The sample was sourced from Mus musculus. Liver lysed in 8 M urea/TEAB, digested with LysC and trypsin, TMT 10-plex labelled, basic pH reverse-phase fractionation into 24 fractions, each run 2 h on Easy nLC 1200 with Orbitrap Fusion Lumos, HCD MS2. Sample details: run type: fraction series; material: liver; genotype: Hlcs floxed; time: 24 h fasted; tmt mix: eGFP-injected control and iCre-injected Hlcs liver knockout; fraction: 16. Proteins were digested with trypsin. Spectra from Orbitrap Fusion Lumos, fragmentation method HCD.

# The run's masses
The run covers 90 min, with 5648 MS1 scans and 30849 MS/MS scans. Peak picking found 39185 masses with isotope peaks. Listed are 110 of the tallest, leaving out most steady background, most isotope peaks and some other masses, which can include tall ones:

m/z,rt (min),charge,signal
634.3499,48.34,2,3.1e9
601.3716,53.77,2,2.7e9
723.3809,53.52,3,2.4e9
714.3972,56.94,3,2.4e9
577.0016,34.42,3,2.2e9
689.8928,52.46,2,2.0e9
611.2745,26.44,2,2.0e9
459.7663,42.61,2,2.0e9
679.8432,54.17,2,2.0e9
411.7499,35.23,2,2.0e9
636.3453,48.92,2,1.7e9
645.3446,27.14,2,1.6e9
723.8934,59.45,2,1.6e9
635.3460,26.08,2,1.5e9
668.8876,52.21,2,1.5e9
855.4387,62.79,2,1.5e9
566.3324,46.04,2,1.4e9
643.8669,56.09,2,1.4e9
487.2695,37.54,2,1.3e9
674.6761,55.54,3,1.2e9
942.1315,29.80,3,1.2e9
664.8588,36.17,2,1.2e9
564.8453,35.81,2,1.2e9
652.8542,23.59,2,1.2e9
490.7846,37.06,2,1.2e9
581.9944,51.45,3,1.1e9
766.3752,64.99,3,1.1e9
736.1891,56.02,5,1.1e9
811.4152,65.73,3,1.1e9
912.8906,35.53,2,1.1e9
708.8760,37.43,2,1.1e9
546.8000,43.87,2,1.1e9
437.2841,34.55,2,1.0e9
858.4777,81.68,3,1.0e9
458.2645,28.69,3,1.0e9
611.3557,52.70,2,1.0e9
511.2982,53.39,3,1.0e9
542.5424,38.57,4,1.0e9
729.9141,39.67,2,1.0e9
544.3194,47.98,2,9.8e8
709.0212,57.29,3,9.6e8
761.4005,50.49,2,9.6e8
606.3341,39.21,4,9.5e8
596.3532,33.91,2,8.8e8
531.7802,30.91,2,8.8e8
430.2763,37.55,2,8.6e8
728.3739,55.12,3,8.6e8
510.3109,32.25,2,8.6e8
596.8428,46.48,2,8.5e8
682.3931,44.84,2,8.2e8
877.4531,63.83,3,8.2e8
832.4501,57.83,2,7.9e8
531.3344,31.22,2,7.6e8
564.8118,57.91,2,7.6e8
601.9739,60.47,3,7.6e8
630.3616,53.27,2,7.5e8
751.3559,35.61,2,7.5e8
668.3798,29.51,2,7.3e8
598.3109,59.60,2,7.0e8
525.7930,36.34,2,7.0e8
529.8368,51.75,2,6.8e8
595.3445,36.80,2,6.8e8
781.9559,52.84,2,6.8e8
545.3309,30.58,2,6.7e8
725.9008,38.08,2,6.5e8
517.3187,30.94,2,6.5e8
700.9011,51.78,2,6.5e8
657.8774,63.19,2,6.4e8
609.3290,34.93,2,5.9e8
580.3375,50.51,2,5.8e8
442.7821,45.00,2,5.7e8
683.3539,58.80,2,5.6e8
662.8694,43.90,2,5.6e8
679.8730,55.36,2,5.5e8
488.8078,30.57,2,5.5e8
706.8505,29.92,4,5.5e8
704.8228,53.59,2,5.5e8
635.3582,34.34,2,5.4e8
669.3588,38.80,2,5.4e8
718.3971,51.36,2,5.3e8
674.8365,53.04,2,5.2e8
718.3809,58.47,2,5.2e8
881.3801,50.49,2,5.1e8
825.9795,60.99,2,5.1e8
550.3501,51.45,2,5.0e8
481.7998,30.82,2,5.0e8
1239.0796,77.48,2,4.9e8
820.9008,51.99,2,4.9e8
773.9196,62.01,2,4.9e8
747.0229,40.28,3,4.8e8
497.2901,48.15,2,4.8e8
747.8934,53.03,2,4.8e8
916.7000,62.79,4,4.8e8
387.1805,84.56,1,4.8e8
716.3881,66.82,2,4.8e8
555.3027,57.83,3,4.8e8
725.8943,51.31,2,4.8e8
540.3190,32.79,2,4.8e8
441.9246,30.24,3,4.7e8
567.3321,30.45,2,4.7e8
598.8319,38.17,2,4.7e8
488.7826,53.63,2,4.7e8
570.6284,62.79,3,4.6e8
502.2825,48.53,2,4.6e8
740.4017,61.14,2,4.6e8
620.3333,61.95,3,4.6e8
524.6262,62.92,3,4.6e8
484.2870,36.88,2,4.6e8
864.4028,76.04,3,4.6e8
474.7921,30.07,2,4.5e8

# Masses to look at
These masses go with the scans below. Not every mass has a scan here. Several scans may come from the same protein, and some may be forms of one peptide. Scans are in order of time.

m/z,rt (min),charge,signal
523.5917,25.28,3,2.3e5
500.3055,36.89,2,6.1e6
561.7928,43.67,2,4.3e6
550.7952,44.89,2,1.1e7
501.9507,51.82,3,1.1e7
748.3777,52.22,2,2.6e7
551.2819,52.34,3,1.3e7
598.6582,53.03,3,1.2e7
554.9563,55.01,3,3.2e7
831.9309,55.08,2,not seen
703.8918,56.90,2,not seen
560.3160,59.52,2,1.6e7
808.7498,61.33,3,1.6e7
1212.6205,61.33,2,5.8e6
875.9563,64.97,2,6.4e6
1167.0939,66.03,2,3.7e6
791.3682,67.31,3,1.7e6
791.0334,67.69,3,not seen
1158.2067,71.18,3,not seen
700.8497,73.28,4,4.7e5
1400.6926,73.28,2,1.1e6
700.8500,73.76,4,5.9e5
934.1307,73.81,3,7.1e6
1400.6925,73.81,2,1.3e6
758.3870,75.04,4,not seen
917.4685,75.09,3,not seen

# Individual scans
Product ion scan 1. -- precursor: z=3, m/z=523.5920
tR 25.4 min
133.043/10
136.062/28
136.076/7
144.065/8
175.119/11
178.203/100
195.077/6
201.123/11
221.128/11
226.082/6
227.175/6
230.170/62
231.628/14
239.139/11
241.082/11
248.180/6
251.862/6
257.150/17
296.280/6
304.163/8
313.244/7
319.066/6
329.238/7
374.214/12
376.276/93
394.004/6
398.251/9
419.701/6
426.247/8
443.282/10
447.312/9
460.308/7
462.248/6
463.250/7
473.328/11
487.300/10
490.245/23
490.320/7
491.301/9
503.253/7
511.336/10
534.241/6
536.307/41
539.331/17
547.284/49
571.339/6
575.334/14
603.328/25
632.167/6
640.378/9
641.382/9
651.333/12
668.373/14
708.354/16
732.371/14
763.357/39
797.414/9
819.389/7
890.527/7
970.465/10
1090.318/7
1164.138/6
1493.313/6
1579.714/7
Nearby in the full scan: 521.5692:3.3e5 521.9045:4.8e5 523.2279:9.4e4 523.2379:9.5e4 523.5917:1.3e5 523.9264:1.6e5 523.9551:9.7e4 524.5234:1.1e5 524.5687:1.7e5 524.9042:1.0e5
Proposed peptides:
- RM[Oxidation]SVIEEGDC[Carbamidomethyl]K[TMT6plex], probability 99%
From: Glycogen phosphorylase, brain form (Pygb, Q8CI94)
Matched peaks: y1 (376.276); y2 (536.307); y3 (651.333); y4 (708.354); b4 (490.245); b5 (603.328); b6 (732.371); y5-18 (819.389); b4-64 (426.247); b5-64 (539.331); b6-64 (668.373); b7-64 (797.414); a4 (462.248); a5 (575.334); immonium C(cam) (133.043); whole tag (230.170)

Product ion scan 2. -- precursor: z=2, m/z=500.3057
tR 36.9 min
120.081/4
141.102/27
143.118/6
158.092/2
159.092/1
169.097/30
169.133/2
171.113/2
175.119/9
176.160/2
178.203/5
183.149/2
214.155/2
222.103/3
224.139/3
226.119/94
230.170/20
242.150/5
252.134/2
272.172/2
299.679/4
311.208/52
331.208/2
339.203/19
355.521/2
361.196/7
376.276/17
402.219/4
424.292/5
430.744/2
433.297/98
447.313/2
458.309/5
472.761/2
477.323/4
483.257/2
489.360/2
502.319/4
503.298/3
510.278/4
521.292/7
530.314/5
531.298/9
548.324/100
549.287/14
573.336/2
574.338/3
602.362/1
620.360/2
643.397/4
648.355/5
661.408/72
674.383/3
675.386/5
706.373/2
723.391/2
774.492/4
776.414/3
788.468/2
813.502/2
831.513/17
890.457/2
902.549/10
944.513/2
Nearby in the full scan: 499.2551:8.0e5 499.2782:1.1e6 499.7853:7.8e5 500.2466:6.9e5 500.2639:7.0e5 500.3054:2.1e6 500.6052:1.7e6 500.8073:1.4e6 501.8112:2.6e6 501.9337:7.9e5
Proposed peptides:
- IPQIGDK[TMT6plex], probability 50%
From: DNA-directed RNA polymerase II subunit RPB2 (Polr2b, Q8CFI7), if the peptide is right
Matched peaks: y1 (376.276); y3 (548.324); y4 (661.408); y4(2+) (331.208); b3 (339.203); y3-18 (530.314); y3-17 (531.298); y4-18 (643.397); a2 (183.149); a3 (311.208); whole tag (230.170)

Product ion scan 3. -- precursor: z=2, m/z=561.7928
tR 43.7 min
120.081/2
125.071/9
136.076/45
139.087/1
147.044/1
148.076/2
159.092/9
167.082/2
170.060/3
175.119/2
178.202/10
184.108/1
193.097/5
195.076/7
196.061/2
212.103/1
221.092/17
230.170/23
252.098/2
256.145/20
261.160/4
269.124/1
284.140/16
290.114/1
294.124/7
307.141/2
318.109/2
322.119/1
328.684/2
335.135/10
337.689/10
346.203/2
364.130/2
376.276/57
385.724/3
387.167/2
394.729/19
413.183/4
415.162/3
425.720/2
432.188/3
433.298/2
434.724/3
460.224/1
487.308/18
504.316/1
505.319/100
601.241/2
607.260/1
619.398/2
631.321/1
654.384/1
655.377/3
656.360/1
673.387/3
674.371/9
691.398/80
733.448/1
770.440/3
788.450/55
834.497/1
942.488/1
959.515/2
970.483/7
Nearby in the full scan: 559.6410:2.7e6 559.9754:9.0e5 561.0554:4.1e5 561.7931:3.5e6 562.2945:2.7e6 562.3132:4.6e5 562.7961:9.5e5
Proposed peptides:
- YGNPWEK[TMT6plex], probability 99%
From: Glycogen phosphorylase, brain form (Pygb, Q8CI94) (or a close relative)
Matched peaks: y1 (376.276); y2 (505.319); y3 (691.398); y4 (788.450); y4(2+) (394.729); y6 (959.515); b2 (221.092); b3 (335.135); b4 (432.188); y2-18 (487.308); y3-18 (673.387); y3-17 (674.371); y4-18 (770.440); y4-18(2+) (385.724); y6-17 (942.488); b3-17 (318.109); b4-17 (415.162); b5-17 (601.241); a2 (193.097); a3 (307.141); int NP-28 (184.108); int NP (212.103); int PW-28 (256.145); int GNP (269.124); int PW (284.140); int PWE (413.183); immonium Y (136.076); immonium W (159.092); whole tag (230.170)

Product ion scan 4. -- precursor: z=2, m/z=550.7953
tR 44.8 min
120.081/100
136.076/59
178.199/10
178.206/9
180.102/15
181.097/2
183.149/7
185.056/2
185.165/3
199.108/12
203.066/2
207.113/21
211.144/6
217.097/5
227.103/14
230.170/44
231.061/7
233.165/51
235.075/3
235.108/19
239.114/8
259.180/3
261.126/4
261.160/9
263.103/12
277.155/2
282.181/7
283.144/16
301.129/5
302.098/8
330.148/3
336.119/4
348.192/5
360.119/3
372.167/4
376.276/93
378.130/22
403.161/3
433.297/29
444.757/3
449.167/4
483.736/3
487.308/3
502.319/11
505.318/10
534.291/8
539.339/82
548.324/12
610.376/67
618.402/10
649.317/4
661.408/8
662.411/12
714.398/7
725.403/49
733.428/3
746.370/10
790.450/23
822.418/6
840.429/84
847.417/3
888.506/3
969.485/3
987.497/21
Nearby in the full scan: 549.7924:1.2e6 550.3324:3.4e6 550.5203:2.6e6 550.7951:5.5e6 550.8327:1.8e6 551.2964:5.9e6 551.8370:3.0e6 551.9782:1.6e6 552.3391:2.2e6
Proposed peptides:
- IFDDAYK[TMT6plex], probability 99%
From: Vesicle-fusing ATPase (Nsf, P46460)
Matched peaks: y1 (376.276); y2 (539.339); y3 (610.376); y4 (725.403); y5 (840.429); y6 (987.497); b2 (261.160); y5-18 (822.418); y6-18 (969.485); a2 (233.165); a3 (348.192); int DD-28 (203.066); int AY-28 (207.113); int DD (231.061); int AY (235.108); int FD (263.103); int DDA (302.098); int FDD (378.130); int FDDA (449.167); immonium F (120.081); immonium Y (136.076); whole tag (230.170)

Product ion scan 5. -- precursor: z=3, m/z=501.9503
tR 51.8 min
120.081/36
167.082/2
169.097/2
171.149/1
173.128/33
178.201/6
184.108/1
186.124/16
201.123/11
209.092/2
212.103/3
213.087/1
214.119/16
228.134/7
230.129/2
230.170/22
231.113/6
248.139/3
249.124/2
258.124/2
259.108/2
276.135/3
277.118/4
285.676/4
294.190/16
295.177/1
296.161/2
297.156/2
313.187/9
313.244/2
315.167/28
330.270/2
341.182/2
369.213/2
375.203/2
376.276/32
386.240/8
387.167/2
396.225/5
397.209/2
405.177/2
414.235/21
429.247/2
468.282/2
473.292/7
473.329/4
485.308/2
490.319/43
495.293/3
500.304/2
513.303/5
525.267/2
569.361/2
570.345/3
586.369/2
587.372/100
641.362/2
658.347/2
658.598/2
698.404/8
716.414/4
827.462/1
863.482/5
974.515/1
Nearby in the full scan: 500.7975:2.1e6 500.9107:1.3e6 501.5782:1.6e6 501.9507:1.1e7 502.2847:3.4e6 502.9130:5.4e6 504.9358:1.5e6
Proposed peptides:
- TVNVVQFEPNK[TMT6plex], probability 99%
From: Glycine--tRNA ligase (Gars1, Q9CZD3)
Matched peaks: y1 (376.276); y2 (490.319); y3 (587.372); y3(2+) (294.190); y4 (716.414); y5 (863.482); b2 (201.123); b3 (315.167); b4 (414.235); b5 (513.303); b6 (641.362); y2-17 (473.292); y3-18 (569.361); y3-17 (570.345); y3-17(2+) (285.676); y4-18 (698.404); y6-17 (974.515); b3-18 (297.156); b4-18 (396.225); b4-17 (397.209); b5-18 (495.293); a2 (173.128); a4 (386.240); a5 (485.308); int PN-28 (184.108); int VN-28 (186.124); int PN (212.103); int VN (214.119); int VQ (228.134); int QF-28 (248.139); int FE-28 (249.124); int FE-18 (259.108); int QF (276.135); int FE (277.118); int VNV (313.187); int VQF (375.203); int QFE-18 (387.167); int QFE (405.177); immonium F (120.081); whole tag (230.170)

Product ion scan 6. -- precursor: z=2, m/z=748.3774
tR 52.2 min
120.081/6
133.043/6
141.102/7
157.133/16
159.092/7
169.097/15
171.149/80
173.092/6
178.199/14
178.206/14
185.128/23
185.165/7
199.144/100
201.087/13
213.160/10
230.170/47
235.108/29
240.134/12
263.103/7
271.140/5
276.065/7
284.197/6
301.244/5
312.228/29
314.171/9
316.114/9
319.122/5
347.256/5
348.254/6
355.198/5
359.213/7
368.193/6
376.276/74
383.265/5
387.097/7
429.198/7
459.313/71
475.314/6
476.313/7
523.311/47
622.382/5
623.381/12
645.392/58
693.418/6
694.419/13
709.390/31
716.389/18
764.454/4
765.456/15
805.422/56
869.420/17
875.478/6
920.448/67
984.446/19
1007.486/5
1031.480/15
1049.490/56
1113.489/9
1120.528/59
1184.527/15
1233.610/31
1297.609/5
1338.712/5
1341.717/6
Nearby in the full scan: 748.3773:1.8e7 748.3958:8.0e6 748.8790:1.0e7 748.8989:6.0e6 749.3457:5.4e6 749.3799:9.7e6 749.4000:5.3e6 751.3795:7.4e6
Proposed peptides:
- VVLAEDC[Carbamidomethyl]WM[Oxidation]K[TMT6plex], probability 99%
From: Guanidino acid hydrolase, mitochondrial (Agmat, A2AS89)
Matched peaks: y1 (376.276); y2 (523.311); y3 (709.390); y4 (869.420); y5 (984.446); y6 (1113.489); y7 (1184.527); y8 (1297.609); b2 (199.144); b3 (312.228); b4 (383.265); y2-64 (459.313); y3-64 (645.392); y4-64 (805.422); y5-64 (920.448); y6-64 (1049.490); y7-64 (1120.528); y8-64 (1233.610); a2 (171.149); int VLA (284.197); int LAE (314.171); int AED (316.114); int LAED (429.198); immonium C(cam) (133.043); immonium W (159.092); whole tag (230.170)

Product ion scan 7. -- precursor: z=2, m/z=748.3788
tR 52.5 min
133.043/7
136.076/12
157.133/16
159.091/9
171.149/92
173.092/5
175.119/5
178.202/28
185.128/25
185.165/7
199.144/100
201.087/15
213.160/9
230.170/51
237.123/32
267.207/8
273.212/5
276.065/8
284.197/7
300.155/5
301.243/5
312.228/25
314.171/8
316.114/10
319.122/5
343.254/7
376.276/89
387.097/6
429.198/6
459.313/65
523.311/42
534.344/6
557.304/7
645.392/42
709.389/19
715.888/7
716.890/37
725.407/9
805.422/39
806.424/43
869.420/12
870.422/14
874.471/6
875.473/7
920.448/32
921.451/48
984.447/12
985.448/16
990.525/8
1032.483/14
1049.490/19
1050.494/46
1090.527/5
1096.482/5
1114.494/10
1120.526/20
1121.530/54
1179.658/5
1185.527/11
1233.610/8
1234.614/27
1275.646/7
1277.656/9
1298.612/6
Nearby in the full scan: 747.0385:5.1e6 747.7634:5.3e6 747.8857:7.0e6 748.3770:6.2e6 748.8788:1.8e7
Same precursor as scan 6 and at about the same time. Recurring here: that scan's b2, b3, y1, y2, y3, y4 and y5.
Proposed peptides:
- VVLAEDC[Carbamidomethyl]WM[Oxidation]K[TMT6plex], probability 99%
From: Guanidino acid hydrolase, mitochondrial (Agmat, A2AS89)
Matched peaks: y1 (376.276); y2 (523.311); y3 (709.389); y4 (869.420); y5 (984.447); b2 (199.144); b3 (312.228); y2-64 (459.313); y3-64 (645.392); y4-64 (805.422); y5-64 (920.448); y6-64 (1049.490); y7-64 (1120.526); y8-64 (1233.610); a2 (171.149); int VLA (284.197); int LAE (314.171); int AED (316.114); int LAED (429.198); immonium C(cam) (133.043); immonium W (159.091); whole tag (230.170)

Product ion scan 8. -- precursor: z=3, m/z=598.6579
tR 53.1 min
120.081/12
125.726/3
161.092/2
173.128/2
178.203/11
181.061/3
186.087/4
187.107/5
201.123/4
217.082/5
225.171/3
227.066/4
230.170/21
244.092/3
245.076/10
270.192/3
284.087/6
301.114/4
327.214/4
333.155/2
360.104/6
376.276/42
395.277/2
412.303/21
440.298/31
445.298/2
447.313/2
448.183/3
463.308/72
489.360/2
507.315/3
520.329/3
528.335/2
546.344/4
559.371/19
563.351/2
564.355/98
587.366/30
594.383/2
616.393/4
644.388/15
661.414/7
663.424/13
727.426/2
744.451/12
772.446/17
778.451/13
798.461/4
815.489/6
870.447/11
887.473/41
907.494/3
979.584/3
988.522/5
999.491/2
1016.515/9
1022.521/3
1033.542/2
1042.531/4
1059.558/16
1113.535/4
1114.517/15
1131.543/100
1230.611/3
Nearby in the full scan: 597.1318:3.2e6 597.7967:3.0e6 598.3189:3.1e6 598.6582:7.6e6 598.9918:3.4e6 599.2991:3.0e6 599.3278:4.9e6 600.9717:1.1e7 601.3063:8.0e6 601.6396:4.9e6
Proposed peptides:
- RIGIFGQDEDVTSK[TMT6plex], probability 99%
From: Sarcoplasmic/endoplasmic reticulum calcium ATPase 2 (Atp2a2, O55143)
Matched peaks: y1 (376.276); y2 (463.308); y3 (564.355); y4 (663.424); y5 (778.451); y6 (907.494); y7 (1022.521); b2 (270.192); b3 (327.214); b4 (440.298); b5 (587.366); b6 (644.388); b7 (772.446); b8 (887.473); b9 (1016.515); b10 (1131.543); b11 (1230.611); y2-18 (445.298); y3-18 (546.344); b8-17 (870.447); b9-17 (999.491); b10-18 (1113.535); b10-17 (1114.517); a4 (412.303); a5 (559.371); a6 (616.393); a7 (744.451); a9 (988.522); int VT-28 (173.128); int GQ (186.087); int VT (201.123); int DE-28 (217.082); int DE-18 (227.066); int QD (244.092); int DE (245.076); int GQD (301.114); int FGQ (333.155); int DED (360.104); int FGQD (448.183); immonium F (120.081); whole tag (230.170)

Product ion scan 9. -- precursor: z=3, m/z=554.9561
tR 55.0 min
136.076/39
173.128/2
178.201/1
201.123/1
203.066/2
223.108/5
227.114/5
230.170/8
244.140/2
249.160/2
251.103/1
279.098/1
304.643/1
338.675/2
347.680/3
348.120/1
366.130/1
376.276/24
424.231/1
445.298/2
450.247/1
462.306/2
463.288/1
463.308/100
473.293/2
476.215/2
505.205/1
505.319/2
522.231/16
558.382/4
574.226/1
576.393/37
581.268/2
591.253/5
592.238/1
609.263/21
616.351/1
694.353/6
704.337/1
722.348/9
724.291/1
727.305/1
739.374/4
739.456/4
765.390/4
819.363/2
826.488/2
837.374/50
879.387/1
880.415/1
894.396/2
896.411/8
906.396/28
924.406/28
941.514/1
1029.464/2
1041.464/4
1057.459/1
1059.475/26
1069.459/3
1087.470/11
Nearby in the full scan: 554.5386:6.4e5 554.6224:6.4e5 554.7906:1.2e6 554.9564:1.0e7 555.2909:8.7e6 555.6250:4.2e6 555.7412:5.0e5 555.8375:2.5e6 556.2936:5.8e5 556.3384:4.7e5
Proposed peptides:
- SRYDSIDSYLSK[TMT6plex], probability 99%
From: Glutamate--cysteine ligase catalytic subunit (Gclc, P97494)
Matched peaks: y1 (376.276); y2 (463.308); y3 (576.393); y4 (739.456); y5 (826.488); y6 (941.514); b2 (244.140); b4 (522.231); b5 (609.263); b6 (722.348); b7 (837.374); b8 (924.406); b9 (1087.470); y2-18 (445.298); y3-18 (558.382); b2-17 (227.114); b4-17 (505.205); b5-18 (591.253); b5-17 (592.238); b6-18 (704.337); b7-18 (819.363); b8-18 (906.396); b9-18 (1069.459); a5 (581.268); a6 (694.353); a8 (896.411); a9 (1059.475); int SI-28 (173.128); int SI (201.123); int DS (203.066); int SY-28 (223.108); int SY (251.103); int YD (279.098); int YDS-18 (348.120); int YDS (366.130); immonium Y (136.076); whole tag (230.170)

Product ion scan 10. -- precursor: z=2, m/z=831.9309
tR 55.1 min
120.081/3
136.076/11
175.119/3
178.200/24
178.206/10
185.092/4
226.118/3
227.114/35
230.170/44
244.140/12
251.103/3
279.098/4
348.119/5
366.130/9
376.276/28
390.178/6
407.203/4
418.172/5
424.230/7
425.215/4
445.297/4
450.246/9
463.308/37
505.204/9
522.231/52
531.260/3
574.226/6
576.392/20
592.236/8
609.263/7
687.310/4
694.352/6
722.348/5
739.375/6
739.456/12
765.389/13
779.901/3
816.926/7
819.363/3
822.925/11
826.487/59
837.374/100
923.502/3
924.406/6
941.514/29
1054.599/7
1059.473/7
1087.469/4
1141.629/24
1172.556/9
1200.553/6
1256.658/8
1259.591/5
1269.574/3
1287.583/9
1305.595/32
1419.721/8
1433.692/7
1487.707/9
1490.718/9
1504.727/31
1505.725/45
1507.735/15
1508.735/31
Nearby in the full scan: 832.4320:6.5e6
Same neutral mass as scan 9, at another charge and at about the same time. The peaks in common include that scan's b8, b9, y1, y2, y3, y4, y5 and y6.
Proposed peptides:
- SRYDSIDSYLSK[TMT6plex], probability 99%
From: Glutamate--cysteine ligase catalytic subunit (Gclc, P97494)
Matched peaks: y1 (376.276); y2 (463.308); y3 (576.392); y4 (739.456); y5 (826.487); y6 (941.514); y7 (1054.599); y8 (1141.629); y9 (1256.658); y10 (1419.721); b2 (244.140); b3 (407.203); b4 (522.231); b5 (609.263); b6 (722.348); b7 (837.374); b8 (924.406); b9 (1087.469); b10 (1200.553); b11 (1287.583); y2-18 (445.297); y6-18 (923.502); y11-17(2+) (779.901); b2-17 (227.114); b3-17 (390.178); b4-17 (505.204); b5-17 (592.236); b7-18 (819.363); b11-18 (1269.574); a6 (694.352); a9 (1059.473); a10 (1172.556); a11 (1259.591); precursor-18(2+) (822.925); int SY (251.103); int YD (279.098); int YDS-18 (348.119); int YDS (366.130); immonium Y (136.076); whole tag (230.170)

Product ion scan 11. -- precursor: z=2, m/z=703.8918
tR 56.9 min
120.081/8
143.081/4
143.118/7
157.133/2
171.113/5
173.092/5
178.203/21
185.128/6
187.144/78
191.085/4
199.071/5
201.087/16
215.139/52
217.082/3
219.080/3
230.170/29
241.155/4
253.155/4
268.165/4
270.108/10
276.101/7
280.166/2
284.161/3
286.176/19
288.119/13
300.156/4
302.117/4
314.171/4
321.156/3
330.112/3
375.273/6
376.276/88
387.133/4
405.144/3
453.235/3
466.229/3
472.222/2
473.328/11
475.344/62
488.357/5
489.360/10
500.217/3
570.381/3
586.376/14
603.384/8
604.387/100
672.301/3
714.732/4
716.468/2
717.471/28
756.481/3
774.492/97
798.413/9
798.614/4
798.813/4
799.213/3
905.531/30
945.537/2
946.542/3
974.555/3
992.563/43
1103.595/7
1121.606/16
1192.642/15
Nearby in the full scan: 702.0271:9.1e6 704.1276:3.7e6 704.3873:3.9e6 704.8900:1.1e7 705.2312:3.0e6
Proposed peptides:
- TLAESMGIEVK[TMT6plex], probability 99%
From: Tyrosine aminotransferase (Tat, Q8QZR1)
Matched peaks: y1 (376.276); y2 (475.344); y3 (604.387); y4 (717.471); y5 (774.492); y6 (905.531); y7 (992.563); y8 (1121.606); y9 (1192.642); b2 (215.139); b3 (286.176); y3-18 (586.376); y5-18 (756.481); y7-18 (974.555); y8-18 (1103.595); b3-18 (268.165); b7-18 (672.301); a2 (187.144); int GI-28 (143.118); int LA-28 (157.133); int GI (171.113); int AE-28 (173.092); int LA (185.128); int SM-28 (191.085); int ES-18 (199.071); int AE (201.087); int ES (217.082); int SM (219.080); int AES-18 (270.108); int SMG (276.101); int AES (288.119); int GIE (300.156); int LAE (314.171); int ESMG (405.144); whole tag (230.170)

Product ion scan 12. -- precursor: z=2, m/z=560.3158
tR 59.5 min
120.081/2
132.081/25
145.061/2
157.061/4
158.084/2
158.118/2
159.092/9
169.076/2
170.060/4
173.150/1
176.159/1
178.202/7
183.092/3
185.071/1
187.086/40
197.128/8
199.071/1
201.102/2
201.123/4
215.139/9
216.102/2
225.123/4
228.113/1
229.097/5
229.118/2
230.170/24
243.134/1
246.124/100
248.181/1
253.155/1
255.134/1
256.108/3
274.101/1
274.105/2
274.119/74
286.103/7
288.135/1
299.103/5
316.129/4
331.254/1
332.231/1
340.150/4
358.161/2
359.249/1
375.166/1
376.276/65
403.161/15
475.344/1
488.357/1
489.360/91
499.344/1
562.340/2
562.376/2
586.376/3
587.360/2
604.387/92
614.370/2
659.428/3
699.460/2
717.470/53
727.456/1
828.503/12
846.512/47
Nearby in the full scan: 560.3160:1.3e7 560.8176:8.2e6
Proposed peptides:
- SWEIDLK[TMT6plex], probability 98%
From: Tyrosine aminotransferase (Tat, Q8QZR1)
Matched peaks: y1 (376.276); y2 (489.360); y3 (604.387); y4 (717.470); y5 (846.512); b2 (274.119); b3 (403.161); y1-17 (359.249); y3-18 (586.376); y3-17 (587.360); y4-18 (699.460); y5-18 (828.503); b2-18 (256.108); a2 (246.124); a3 (375.166); int ID-28 (201.123); int EI-28 (215.139); int EI-18 (225.123); int ID (229.118); int EI (243.134); int WE-28 (288.135); int WE (316.129); int EID-18 (340.150); int EID (358.161); immonium W (159.092); whole tag (230.170)

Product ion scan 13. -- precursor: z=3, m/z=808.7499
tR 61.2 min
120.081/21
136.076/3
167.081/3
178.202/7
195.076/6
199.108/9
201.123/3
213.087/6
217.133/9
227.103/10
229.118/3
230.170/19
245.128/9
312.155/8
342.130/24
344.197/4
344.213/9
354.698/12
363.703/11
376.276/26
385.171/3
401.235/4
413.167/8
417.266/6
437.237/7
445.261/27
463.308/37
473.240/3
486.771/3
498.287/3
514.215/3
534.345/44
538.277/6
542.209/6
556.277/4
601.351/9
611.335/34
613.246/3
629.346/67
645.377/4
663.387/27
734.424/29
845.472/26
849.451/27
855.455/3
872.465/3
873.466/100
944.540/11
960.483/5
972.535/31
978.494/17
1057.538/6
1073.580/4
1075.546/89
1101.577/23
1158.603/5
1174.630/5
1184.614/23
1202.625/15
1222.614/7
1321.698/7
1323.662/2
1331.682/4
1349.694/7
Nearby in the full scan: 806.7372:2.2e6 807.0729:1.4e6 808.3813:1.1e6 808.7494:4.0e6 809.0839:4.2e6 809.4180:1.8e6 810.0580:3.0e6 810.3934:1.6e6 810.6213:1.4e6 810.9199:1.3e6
Proposed peptides:
- [TMT6plex]-NTPSPFVETFPEDAEASK[TMT6plex], probability 99%
From: Glutamate--cysteine ligase catalytic subunit (Gclc, P97494)
Matched peaks: y1 (376.276); y2 (463.308); y3 (534.345); y4 (663.387); y5 (734.424); y6 (849.451); y7 (978.494); y8 (1075.546); y8(2+) (538.277); y9 (1222.614); y10 (1323.662); b1 (344.213); b2 (445.261); b4 (629.346); b6 (873.466); b7 (972.535); b8 (1101.577); b9 (1202.625); b10 (1349.694); y4-18 (645.377); y7-18 (960.483); y8-18 (1057.538); b4-18 (611.335); b6-18 (855.455); b9-18 (1184.614); b10-18 (1331.682); a2 (417.266); a4 (601.351); a6 (845.472); a7 (944.540); a8 (1073.580); a9 (1174.630); a10 (1321.698); int TP (199.108); int VE-28 (201.123); int PF-28 (217.133); int PE (227.103); int VE (229.118); int PF (245.128); int PED (342.130); int PFV (344.197); int PEDA (413.167); int PFVE (473.240); int PEDAE (542.209); int PEDAEA (613.246); immonium F (120.081); whole tag (230.170)

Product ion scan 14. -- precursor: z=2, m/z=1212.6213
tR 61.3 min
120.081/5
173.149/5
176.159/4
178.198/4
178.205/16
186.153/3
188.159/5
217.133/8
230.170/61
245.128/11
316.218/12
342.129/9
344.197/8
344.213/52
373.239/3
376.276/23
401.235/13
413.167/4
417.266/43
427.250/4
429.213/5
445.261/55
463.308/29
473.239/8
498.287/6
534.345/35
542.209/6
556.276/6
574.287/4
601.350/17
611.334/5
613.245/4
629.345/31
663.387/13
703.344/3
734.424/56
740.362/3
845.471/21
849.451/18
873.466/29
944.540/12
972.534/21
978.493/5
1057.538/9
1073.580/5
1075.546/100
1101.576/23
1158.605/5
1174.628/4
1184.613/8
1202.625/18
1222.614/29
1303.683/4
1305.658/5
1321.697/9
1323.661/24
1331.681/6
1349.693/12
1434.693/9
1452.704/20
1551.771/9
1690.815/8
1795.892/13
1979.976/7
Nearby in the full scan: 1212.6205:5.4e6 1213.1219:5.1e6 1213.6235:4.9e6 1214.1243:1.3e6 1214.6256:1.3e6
Same neutral mass as scan 13, at another charge and at about the same time. Shared peaks include scan 13's y3, y4, y5, y6, y7, y8, y9 and y10.
Proposed peptides:
- [TMT6plex]-NTPSPFVETFPEDAEASK[TMT6plex], probability 99%
From: Glutamate--cysteine ligase catalytic subunit (Gclc, P97494)
Matched peaks: y1 (376.276); y2 (463.308); y3 (534.345); y4 (663.387); y5 (734.424); y6 (849.451); y7 (978.493); y8 (1075.546); y9 (1222.614); y10 (1323.661); y11 (1452.704); y12 (1551.771); y14 (1795.892); y16 (1979.976); b1 (344.213); b2 (445.261); b4 (629.345); b6 (873.466); b7 (972.534); b8 (1101.576); b9 (1202.625); b10 (1349.693); b13 (1690.815); y8-18 (1057.538); y10-18 (1305.658); y11-18 (1434.693); b2-18 (427.250); b4-18 (611.334); b9-18 (1184.613); b10-18 (1331.681); a1 (316.218); a2 (417.266); a4 (601.350); a6 (845.471); a7 (944.540); a8 (1073.580); a9 (1174.628); a10 (1321.697); int PF-28 (217.133); int PF (245.128); int PED (342.129); int PFV (344.197); int PEDA (413.167); int PSPF (429.213); int PFVE (473.239); int PEDAE (542.209); int PFVET (574.287); int PEDAEA (613.245); immonium F (120.081); whole tag (230.170)

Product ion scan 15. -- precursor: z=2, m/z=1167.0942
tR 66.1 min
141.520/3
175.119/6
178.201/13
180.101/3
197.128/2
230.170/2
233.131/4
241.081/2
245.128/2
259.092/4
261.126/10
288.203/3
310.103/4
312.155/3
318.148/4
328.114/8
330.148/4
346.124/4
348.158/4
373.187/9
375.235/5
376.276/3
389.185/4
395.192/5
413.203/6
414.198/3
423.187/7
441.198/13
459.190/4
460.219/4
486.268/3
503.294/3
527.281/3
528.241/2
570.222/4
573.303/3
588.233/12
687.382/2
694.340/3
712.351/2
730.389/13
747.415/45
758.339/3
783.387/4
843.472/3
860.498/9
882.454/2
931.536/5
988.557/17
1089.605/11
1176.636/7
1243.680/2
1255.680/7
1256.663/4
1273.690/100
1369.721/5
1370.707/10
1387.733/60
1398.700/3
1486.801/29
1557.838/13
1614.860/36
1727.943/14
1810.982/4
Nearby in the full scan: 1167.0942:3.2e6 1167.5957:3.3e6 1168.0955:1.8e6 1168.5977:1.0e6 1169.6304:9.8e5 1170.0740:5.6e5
Proposed peptides:
- EESLM[Oxidation]LGAVNPSTGALPFQSLR, probability 99%
From: Guanidino acid hydrolase, mitochondrial (Agmat, A2AS89)
Matched peaks: y1 (175.119); y2 (288.203); y3 (375.235); y4 (503.294); y6 (747.415); y7 (860.498); y8 (931.536); y9 (988.557); y10 (1089.605); y11 (1176.636); y12 (1273.690); y13 (1387.733); y14 (1486.801); y15 (1557.838); y16 (1614.860); y17 (1727.943); b2 (259.092); b3 (346.124); y4-17 (486.268); y6-17 (730.389); y7-17 (843.472); y12-18 (1255.680); y12-17 (1256.663); y13-18 (1369.721); y13-17 (1370.707); y18-64 (1810.982); b2-18 (241.081); b3-18 (328.114); b4-18 (441.198); b5-18 (588.233); b7-64 (712.351); b7-18 (758.339); b8-64 (783.387); b9-64 (882.454); int LM[Oxidation]-28 (233.131); int PF (245.128); int LM[Oxidation] (261.126); int M[Oxidation]LG (318.148); int SLM[Oxidation]-18 (330.148); int SLM[Oxidation] (348.158); int PFQ (373.187); int M[Oxidation]LGA (389.185); int PSTGA (414.198); int PFQS (460.219); int PSTGAL (527.281); int PFQSL (573.303)

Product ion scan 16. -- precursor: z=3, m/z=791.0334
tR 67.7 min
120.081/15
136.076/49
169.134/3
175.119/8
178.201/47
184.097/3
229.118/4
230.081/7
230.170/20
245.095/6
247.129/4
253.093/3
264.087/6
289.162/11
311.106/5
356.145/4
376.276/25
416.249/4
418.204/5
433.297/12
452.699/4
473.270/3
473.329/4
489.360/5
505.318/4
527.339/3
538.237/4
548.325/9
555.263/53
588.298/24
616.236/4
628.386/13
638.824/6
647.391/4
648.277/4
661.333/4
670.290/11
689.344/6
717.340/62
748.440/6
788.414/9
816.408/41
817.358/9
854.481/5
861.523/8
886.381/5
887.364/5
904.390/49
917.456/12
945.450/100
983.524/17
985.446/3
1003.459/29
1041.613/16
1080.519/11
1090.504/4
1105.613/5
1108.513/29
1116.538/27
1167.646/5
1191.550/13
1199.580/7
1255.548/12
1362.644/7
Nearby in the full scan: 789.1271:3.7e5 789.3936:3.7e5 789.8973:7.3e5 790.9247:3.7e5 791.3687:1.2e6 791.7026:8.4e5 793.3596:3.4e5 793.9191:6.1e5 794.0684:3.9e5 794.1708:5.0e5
Proposed peptides:
- [TMT6plex]-WGDEVEYM[Oxidation]LVSFDHENR, probability 99%
From: Glutamate--cysteine ligase catalytic subunit (Gclc, P97494)
Matched peaks: y1 (175.119); y2 (289.162); y3 (418.204); y4 (555.263); y5 (670.290); y6 (817.358); y7 (904.390); y7(2+) (452.699); y8 (1003.459); y9 (1116.538); b1 (416.249); b2 (473.270); b3 (588.298); b4 (717.340); b5 (816.408); b6 (945.450); b7 (1108.513); b8 (1255.548); y4-17 (538.237); y7-18 (886.381); y7-17 (887.364); y8-18 (985.446); y10-64 (1199.580); y11-64 (1362.644); b7-18 (1090.504); b8-64 (1191.550); a4 (689.344); a5 (788.414); a6 (917.456); a7 (1080.519); int EV (229.118); int DH (253.093); int YM[Oxidation] (311.106); immonium F (120.081); immonium Y (136.076); whole tag (230.170)

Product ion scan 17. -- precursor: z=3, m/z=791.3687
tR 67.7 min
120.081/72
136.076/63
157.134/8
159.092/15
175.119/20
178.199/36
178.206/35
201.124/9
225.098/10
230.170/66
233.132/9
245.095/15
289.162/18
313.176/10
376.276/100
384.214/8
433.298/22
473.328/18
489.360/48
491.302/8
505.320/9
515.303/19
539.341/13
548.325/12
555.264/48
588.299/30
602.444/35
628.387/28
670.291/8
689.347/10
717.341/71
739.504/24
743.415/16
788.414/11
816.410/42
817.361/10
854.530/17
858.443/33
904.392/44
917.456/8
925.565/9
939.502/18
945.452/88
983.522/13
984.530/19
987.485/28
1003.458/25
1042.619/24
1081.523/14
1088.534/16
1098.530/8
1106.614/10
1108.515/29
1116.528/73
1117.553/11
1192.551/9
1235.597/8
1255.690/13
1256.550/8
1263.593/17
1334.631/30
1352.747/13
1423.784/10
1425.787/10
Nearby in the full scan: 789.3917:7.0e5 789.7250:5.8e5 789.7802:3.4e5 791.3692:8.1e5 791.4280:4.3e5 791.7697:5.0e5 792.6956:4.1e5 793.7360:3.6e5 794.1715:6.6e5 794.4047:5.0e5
Proposed peptides:
- [TMT6plex]-WGDEVEYM[Oxidation]LVSFDHENR picked at isotope +1, probability 99%
From: Glutamate--cysteine ligase catalytic subunit (Gclc, P97494)
Matched peaks: y1 (175.119); y2 (289.162); y4 (555.264); y5 (670.291); y6 (817.361); y7 (904.392); y8 (1003.458); b3 (588.299); b4 (717.341); b5 (816.410); b6 (945.452); b7 (1108.515); y9-18 (1098.530); a4 (689.347); a5 (788.414); a6 (917.456); immonium F (120.081); immonium Y (136.076); immonium W (159.092); whole tag (230.170)

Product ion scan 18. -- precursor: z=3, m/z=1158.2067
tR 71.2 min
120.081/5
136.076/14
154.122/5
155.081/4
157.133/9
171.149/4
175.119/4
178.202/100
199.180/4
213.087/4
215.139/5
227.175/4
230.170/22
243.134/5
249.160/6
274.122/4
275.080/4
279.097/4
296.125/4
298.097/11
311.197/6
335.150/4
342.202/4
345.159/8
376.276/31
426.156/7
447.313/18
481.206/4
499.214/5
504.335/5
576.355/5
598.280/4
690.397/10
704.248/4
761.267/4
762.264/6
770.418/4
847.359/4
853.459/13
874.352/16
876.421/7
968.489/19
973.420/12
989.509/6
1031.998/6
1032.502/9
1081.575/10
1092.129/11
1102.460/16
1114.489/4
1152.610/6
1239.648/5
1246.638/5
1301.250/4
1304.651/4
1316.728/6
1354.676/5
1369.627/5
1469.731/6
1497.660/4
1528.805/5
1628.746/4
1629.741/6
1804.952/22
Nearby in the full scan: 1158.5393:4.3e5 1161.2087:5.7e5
Proposed peptides:
- C[Carbamidomethyl]HQYDGLVELATIC[Carbamidomethyl]ALC[Carbamidomethyl]NDSALDYNEAK[TMT6plex], probability 99%
From: Sarcoplasmic/endoplasmic reticulum calcium ATPase 2 (Atp2a2, O55143)
Matched peaks: y1 (376.276); y2 (447.313); y3 (576.355); y4 (690.397); y5 (853.459); y6 (968.489); y7 (1081.575); y8 (1152.610); y9 (1239.648); y10 (1354.676); y12 (1628.746); b2 (298.097); b3 (426.156); b5 (704.248); b6 (761.267); b7 (874.352); b8 (973.420); b9 (1102.460); b12-18 (1369.627); int LVE (342.202); int IC[Carbamidomethyl]A (345.159); immonium Y (136.076); whole tag (230.170); y12 isotope (1629.741)

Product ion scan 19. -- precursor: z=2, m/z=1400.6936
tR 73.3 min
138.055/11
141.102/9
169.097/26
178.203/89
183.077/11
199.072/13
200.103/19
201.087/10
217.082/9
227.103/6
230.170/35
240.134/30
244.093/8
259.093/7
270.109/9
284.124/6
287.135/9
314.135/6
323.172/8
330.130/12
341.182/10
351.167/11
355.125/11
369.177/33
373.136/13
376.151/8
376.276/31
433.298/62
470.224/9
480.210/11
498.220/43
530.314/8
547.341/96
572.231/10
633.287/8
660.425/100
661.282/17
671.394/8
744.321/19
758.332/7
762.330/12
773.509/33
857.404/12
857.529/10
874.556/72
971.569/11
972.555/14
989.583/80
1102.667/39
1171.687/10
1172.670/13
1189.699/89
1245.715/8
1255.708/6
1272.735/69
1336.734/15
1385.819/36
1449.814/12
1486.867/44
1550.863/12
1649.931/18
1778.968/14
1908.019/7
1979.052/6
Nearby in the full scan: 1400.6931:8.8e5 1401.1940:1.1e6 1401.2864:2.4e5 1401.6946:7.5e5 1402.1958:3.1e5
Proposed peptides:
- AQSSSEPAAEEYTLM[Oxidation]SIDTIINGK[TMT6plex], probability 99%
From: Glutamate--cysteine ligase catalytic subunit (Gclc, P97494)
Matched peaks: y1 (376.276); y2 (433.298); y3 (547.341); y4 (660.425); y5 (773.509); y6 (874.556); y7 (989.583); y8 (1102.667); y9 (1189.699); y10 (1336.734); y11 (1449.814); y12 (1550.863); b2 (200.103); b3 (287.135); b8 (758.332); y3-17 (530.314); y6-17 (857.529); y7-18 (971.569); y7-17 (972.555); y9-18 (1171.687); y9-17 (1172.670); y10-64 (1272.735); y11-64 (1385.819); y12-64 (1486.867); y13-64 (1649.931); y14-64 (1778.968); y15-64 (1908.019); y16-64 (1979.052); b2-17 (183.077); b3-17 (270.109); b6-18 (572.231); int PA-28 (141.102); int PA (169.097); int SE-18 (199.072); int AE (201.087); int SE (217.082); int EP (227.103); int PAA (240.134); int EE (259.093); int SEP (314.135); int AEE (330.130); int EPAA (369.177); int PAAEE (498.220); int PAAEEY (661.282); whole tag (230.170)

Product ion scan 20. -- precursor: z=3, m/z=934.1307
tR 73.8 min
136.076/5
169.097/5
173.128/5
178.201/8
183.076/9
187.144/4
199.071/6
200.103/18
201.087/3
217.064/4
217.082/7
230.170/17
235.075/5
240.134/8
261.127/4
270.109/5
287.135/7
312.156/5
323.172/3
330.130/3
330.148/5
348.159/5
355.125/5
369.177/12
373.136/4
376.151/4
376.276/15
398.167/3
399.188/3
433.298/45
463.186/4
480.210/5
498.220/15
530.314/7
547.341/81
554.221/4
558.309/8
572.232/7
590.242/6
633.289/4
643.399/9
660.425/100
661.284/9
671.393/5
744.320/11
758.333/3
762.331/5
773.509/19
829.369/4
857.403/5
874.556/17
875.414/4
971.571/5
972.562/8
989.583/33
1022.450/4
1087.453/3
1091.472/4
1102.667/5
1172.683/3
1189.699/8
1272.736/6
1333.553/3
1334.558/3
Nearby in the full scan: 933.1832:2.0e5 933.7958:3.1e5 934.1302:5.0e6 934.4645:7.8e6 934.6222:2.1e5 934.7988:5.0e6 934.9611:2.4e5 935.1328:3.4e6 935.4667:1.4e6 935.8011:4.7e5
Same neutral mass as scan 19, in a different charge state and at about the same time. Shared peaks include that scan's y2, y3, y4, y5, y6, y7, y8 and y9.
Proposed peptides:
- AQSSSEPAAEEYTLM[Oxidation]SIDTIINGK[TMT6plex], probability 99%
From: Glutamate--cysteine ligase catalytic subunit (Gclc, P97494)
Matched peaks: y1 (376.276); y2 (433.298); y3 (547.341); y4 (660.425); y5 (773.509); y6 (874.556); y7 (989.583); y8 (1102.667); y9 (1189.699); b2 (200.103); b3 (287.135); b6 (590.242); b8 (758.333); b9 (829.369); b11 (1087.453); y3-17 (530.314); y4-17 (643.399); y7-18 (971.571); y7-17 (972.562); y9-17 (1172.683); y10-64 (1272.736); b2-17 (183.076); b3-17 (270.109); b6-18 (572.232); b13-18 (1333.553); int PA (169.097); int SE-18 (199.071); int AE (201.087); int M[Oxidation]S-18 (217.064); int SE (217.082); int M[Oxidation]S (235.075); int PAA (240.134); int LM[Oxidation] (261.127); int AEE (330.130); int LM[Oxidation]S-18 (330.148); int LM[Oxidation]S (348.159); int EPAA (369.177); int M[Oxidation]SID (463.186); int PAAEE (498.220); int PAAEEY (661.284); immonium Y (136.076); whole tag (230.170); b13-18 isotope (1334.558)

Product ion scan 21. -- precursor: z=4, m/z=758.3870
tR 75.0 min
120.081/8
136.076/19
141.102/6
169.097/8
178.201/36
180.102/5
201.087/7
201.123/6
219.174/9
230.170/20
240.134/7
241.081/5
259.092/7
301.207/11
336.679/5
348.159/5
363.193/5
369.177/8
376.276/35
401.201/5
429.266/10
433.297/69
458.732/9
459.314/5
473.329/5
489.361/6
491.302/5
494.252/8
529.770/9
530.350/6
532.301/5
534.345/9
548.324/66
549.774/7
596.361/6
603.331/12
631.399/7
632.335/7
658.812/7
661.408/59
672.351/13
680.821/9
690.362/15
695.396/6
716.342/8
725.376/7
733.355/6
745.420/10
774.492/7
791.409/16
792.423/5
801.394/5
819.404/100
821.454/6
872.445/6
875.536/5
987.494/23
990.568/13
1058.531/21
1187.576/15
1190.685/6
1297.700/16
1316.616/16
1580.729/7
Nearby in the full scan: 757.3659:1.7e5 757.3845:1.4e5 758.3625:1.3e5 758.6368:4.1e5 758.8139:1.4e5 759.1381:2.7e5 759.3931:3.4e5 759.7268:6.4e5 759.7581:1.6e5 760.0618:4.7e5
Proposed peptides:
- [TMT6plex]-AQSSSEPAAEEYTLM[Oxidation]SIDTIIN[Deamidated]GK[TMT6plex], probability 99%
From: Glutamate--cysteine ligase catalytic subunit (Gclc, P97494)
Matched peaks: y1 (376.276); y2 (433.297); y3 (548.324); y4 (661.408); y5 (774.492); y6 (875.536); y7 (990.568); y9 (1190.685); b1 (301.207); b2 (429.266); b4 (603.331); b5 (690.362); b6 (819.404); b8 (987.494); b9 (1058.531); b10 (1187.576); b11 (1316.616); b13 (1580.729); b5-18 (672.351); b6-18 (801.394); a6 (791.409); int PA-28 (141.102); int PA (169.097); int AE (201.087); int SI (201.123); int PAA (240.134); int EE-18 (241.081); int EE (259.092); int LM[Oxidation]S (348.159); int EPAA (369.177); immonium Y (136.076); whole tag (230.170)

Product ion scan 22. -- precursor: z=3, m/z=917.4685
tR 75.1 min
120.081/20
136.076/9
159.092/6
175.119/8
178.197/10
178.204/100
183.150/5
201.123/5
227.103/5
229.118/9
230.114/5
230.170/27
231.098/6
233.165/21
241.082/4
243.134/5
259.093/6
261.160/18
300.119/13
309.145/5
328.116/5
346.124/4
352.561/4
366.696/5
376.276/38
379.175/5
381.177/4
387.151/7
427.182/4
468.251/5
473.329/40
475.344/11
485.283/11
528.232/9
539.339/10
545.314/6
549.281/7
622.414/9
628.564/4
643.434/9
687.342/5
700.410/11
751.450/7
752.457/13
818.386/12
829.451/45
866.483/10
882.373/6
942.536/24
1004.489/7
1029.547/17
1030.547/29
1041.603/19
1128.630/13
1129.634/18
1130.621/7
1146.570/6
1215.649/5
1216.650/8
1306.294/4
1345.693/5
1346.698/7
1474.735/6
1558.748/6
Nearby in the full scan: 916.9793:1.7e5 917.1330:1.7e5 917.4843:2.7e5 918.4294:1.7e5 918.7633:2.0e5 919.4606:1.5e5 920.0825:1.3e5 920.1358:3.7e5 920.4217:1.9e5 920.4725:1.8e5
Proposed peptides:
- [TMT6plex]-LVEEEIVSPSDLDLVMSDGLGM[Oxidation]R picked at isotope +1, probability 90%
From: Lambda-crystallin homolog (Cryl1, Q99KP3)
Matched peaks: y1 (175.119); y3 (379.175); y5 (549.281); y8 (882.373); b4 (700.410); b5 (829.451); b6 (942.536); b7 (1041.603); b8 (1128.630); y5-64 (485.283); y7-64 (687.342); y8-64 (818.386); whole tag (230.170); b8 isotope (1129.634)

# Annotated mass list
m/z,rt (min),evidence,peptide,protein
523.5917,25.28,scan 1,RM[Oxidation]SVIEEGDC[Carbamidomethyl]K[TMT6plex],Pygb
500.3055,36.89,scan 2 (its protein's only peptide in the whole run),IPQIGDK[TMT6plex] (uncertain),"Polr2b, if the peptide is right (rests on one peptide)"
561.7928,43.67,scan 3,YGNPWEK[TMT6plex],Pygb (or a close relative)
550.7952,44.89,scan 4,IFDDAYK[TMT6plex],Nsf
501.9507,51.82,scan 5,TVNVVQFEPNK[TMT6plex],Gars1
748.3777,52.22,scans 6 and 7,VVLAEDC[Carbamidomethyl]WM[Oxidation]K[TMT6plex],Agmat
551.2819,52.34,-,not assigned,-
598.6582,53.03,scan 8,RIGIFGQDEDVTSK[TMT6plex],Atp2a2
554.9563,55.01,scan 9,SRYDSIDSYLSK[TMT6plex],Gclc
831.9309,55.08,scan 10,SRYDSIDSYLSK[TMT6plex],Gclc
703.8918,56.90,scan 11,TLAESMGIEVK[TMT6plex],Tat
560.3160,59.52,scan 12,SWEIDLK[TMT6plex],Tat
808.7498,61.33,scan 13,[TMT6plex]-NTPSPFVETFPEDAEASK[TMT6plex],Gclc
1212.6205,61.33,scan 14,[TMT6plex]-NTPSPFVETFPEDAEASK[TMT6plex],Gclc
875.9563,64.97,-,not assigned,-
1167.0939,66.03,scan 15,EESLM[Oxidation]LGAVNPSTGALPFQSLR,Agmat
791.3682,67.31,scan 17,[TMT6plex]-WGDEVEYM[Oxidation]LVSFDHENR picked at isotope +1,Gclc
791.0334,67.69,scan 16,[TMT6plex]-WGDEVEYM[Oxidation]LVSFDHENR,Gclc
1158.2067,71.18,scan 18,C[Carbamidomethyl]HQYDGLVELATIC[Carbamidomethyl]ALC[Carbamidomethyl]NDSALDYNEAK[TMT6plex],Atp2a2
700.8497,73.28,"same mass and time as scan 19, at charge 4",AQSSSEPAAEEYTLM[Oxidation]SIDTIINGK[TMT6plex],Gclc
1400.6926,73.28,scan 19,AQSSSEPAAEEYTLM[Oxidation]SIDTIINGK[TMT6plex],Gclc
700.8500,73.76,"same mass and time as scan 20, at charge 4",AQSSSEPAAEEYTLM[Oxidation]SIDTIINGK[TMT6plex],Gclc
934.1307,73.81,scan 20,AQSSSEPAAEEYTLM[Oxidation]SIDTIINGK[TMT6plex],Gclc
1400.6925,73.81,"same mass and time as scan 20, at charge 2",AQSSSEPAAEEYTLM[Oxidation]SIDTIINGK[TMT6plex],Gclc
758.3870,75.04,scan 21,[TMT6plex]-AQSSSEPAAEEYTLM[Oxidation]SIDTIIN[Deamidated]GK[TMT6plex],Gclc
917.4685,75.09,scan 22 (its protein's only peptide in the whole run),[TMT6plex]-LVEEEIVSPSDLDLVMSDGLGM[Oxidation]R picked at isotope +1,Cryl1 (rests on one peptide)

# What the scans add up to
- Scans 1 and 3: 2 peptides of Glycogen phosphorylase, brain form (Pygb, Q8CI94). These scans cover residues 186-192 and 428-438 of its 843 residues. 1 of the peptides could also come from a close relative.
- Scans 6, 7 and 15: 2 peptides of Guanidino acid hydrolase, mitochondrial (Agmat, A2AS89). These scans cover residues 105-126 and 250-259 of its 358 residues.
- Scans 8 and 18: 2 peptides of Sarcoplasmic/endoplasmic reticulum calcium ATPase 2 (Atp2a2, O55143). These scans cover residues 404-431 and 637-650 of its 1044 residues.
- Scans 9, 10, 13, 14, 16, 17, 19, 20 and 21: 4 peptides of Glutamate--cysteine ligase catalytic subunit (Gclc, P97494). These scans cover residues 47-63, 212-229, 327-338 and 504-527 of its 637 residues.
- Scans 11 and 12: 2 peptides of Tyrosine aminotransferase (Tat, Q8QZR1). These scans cover residues 174-184 and 193-199 of its 454 residues.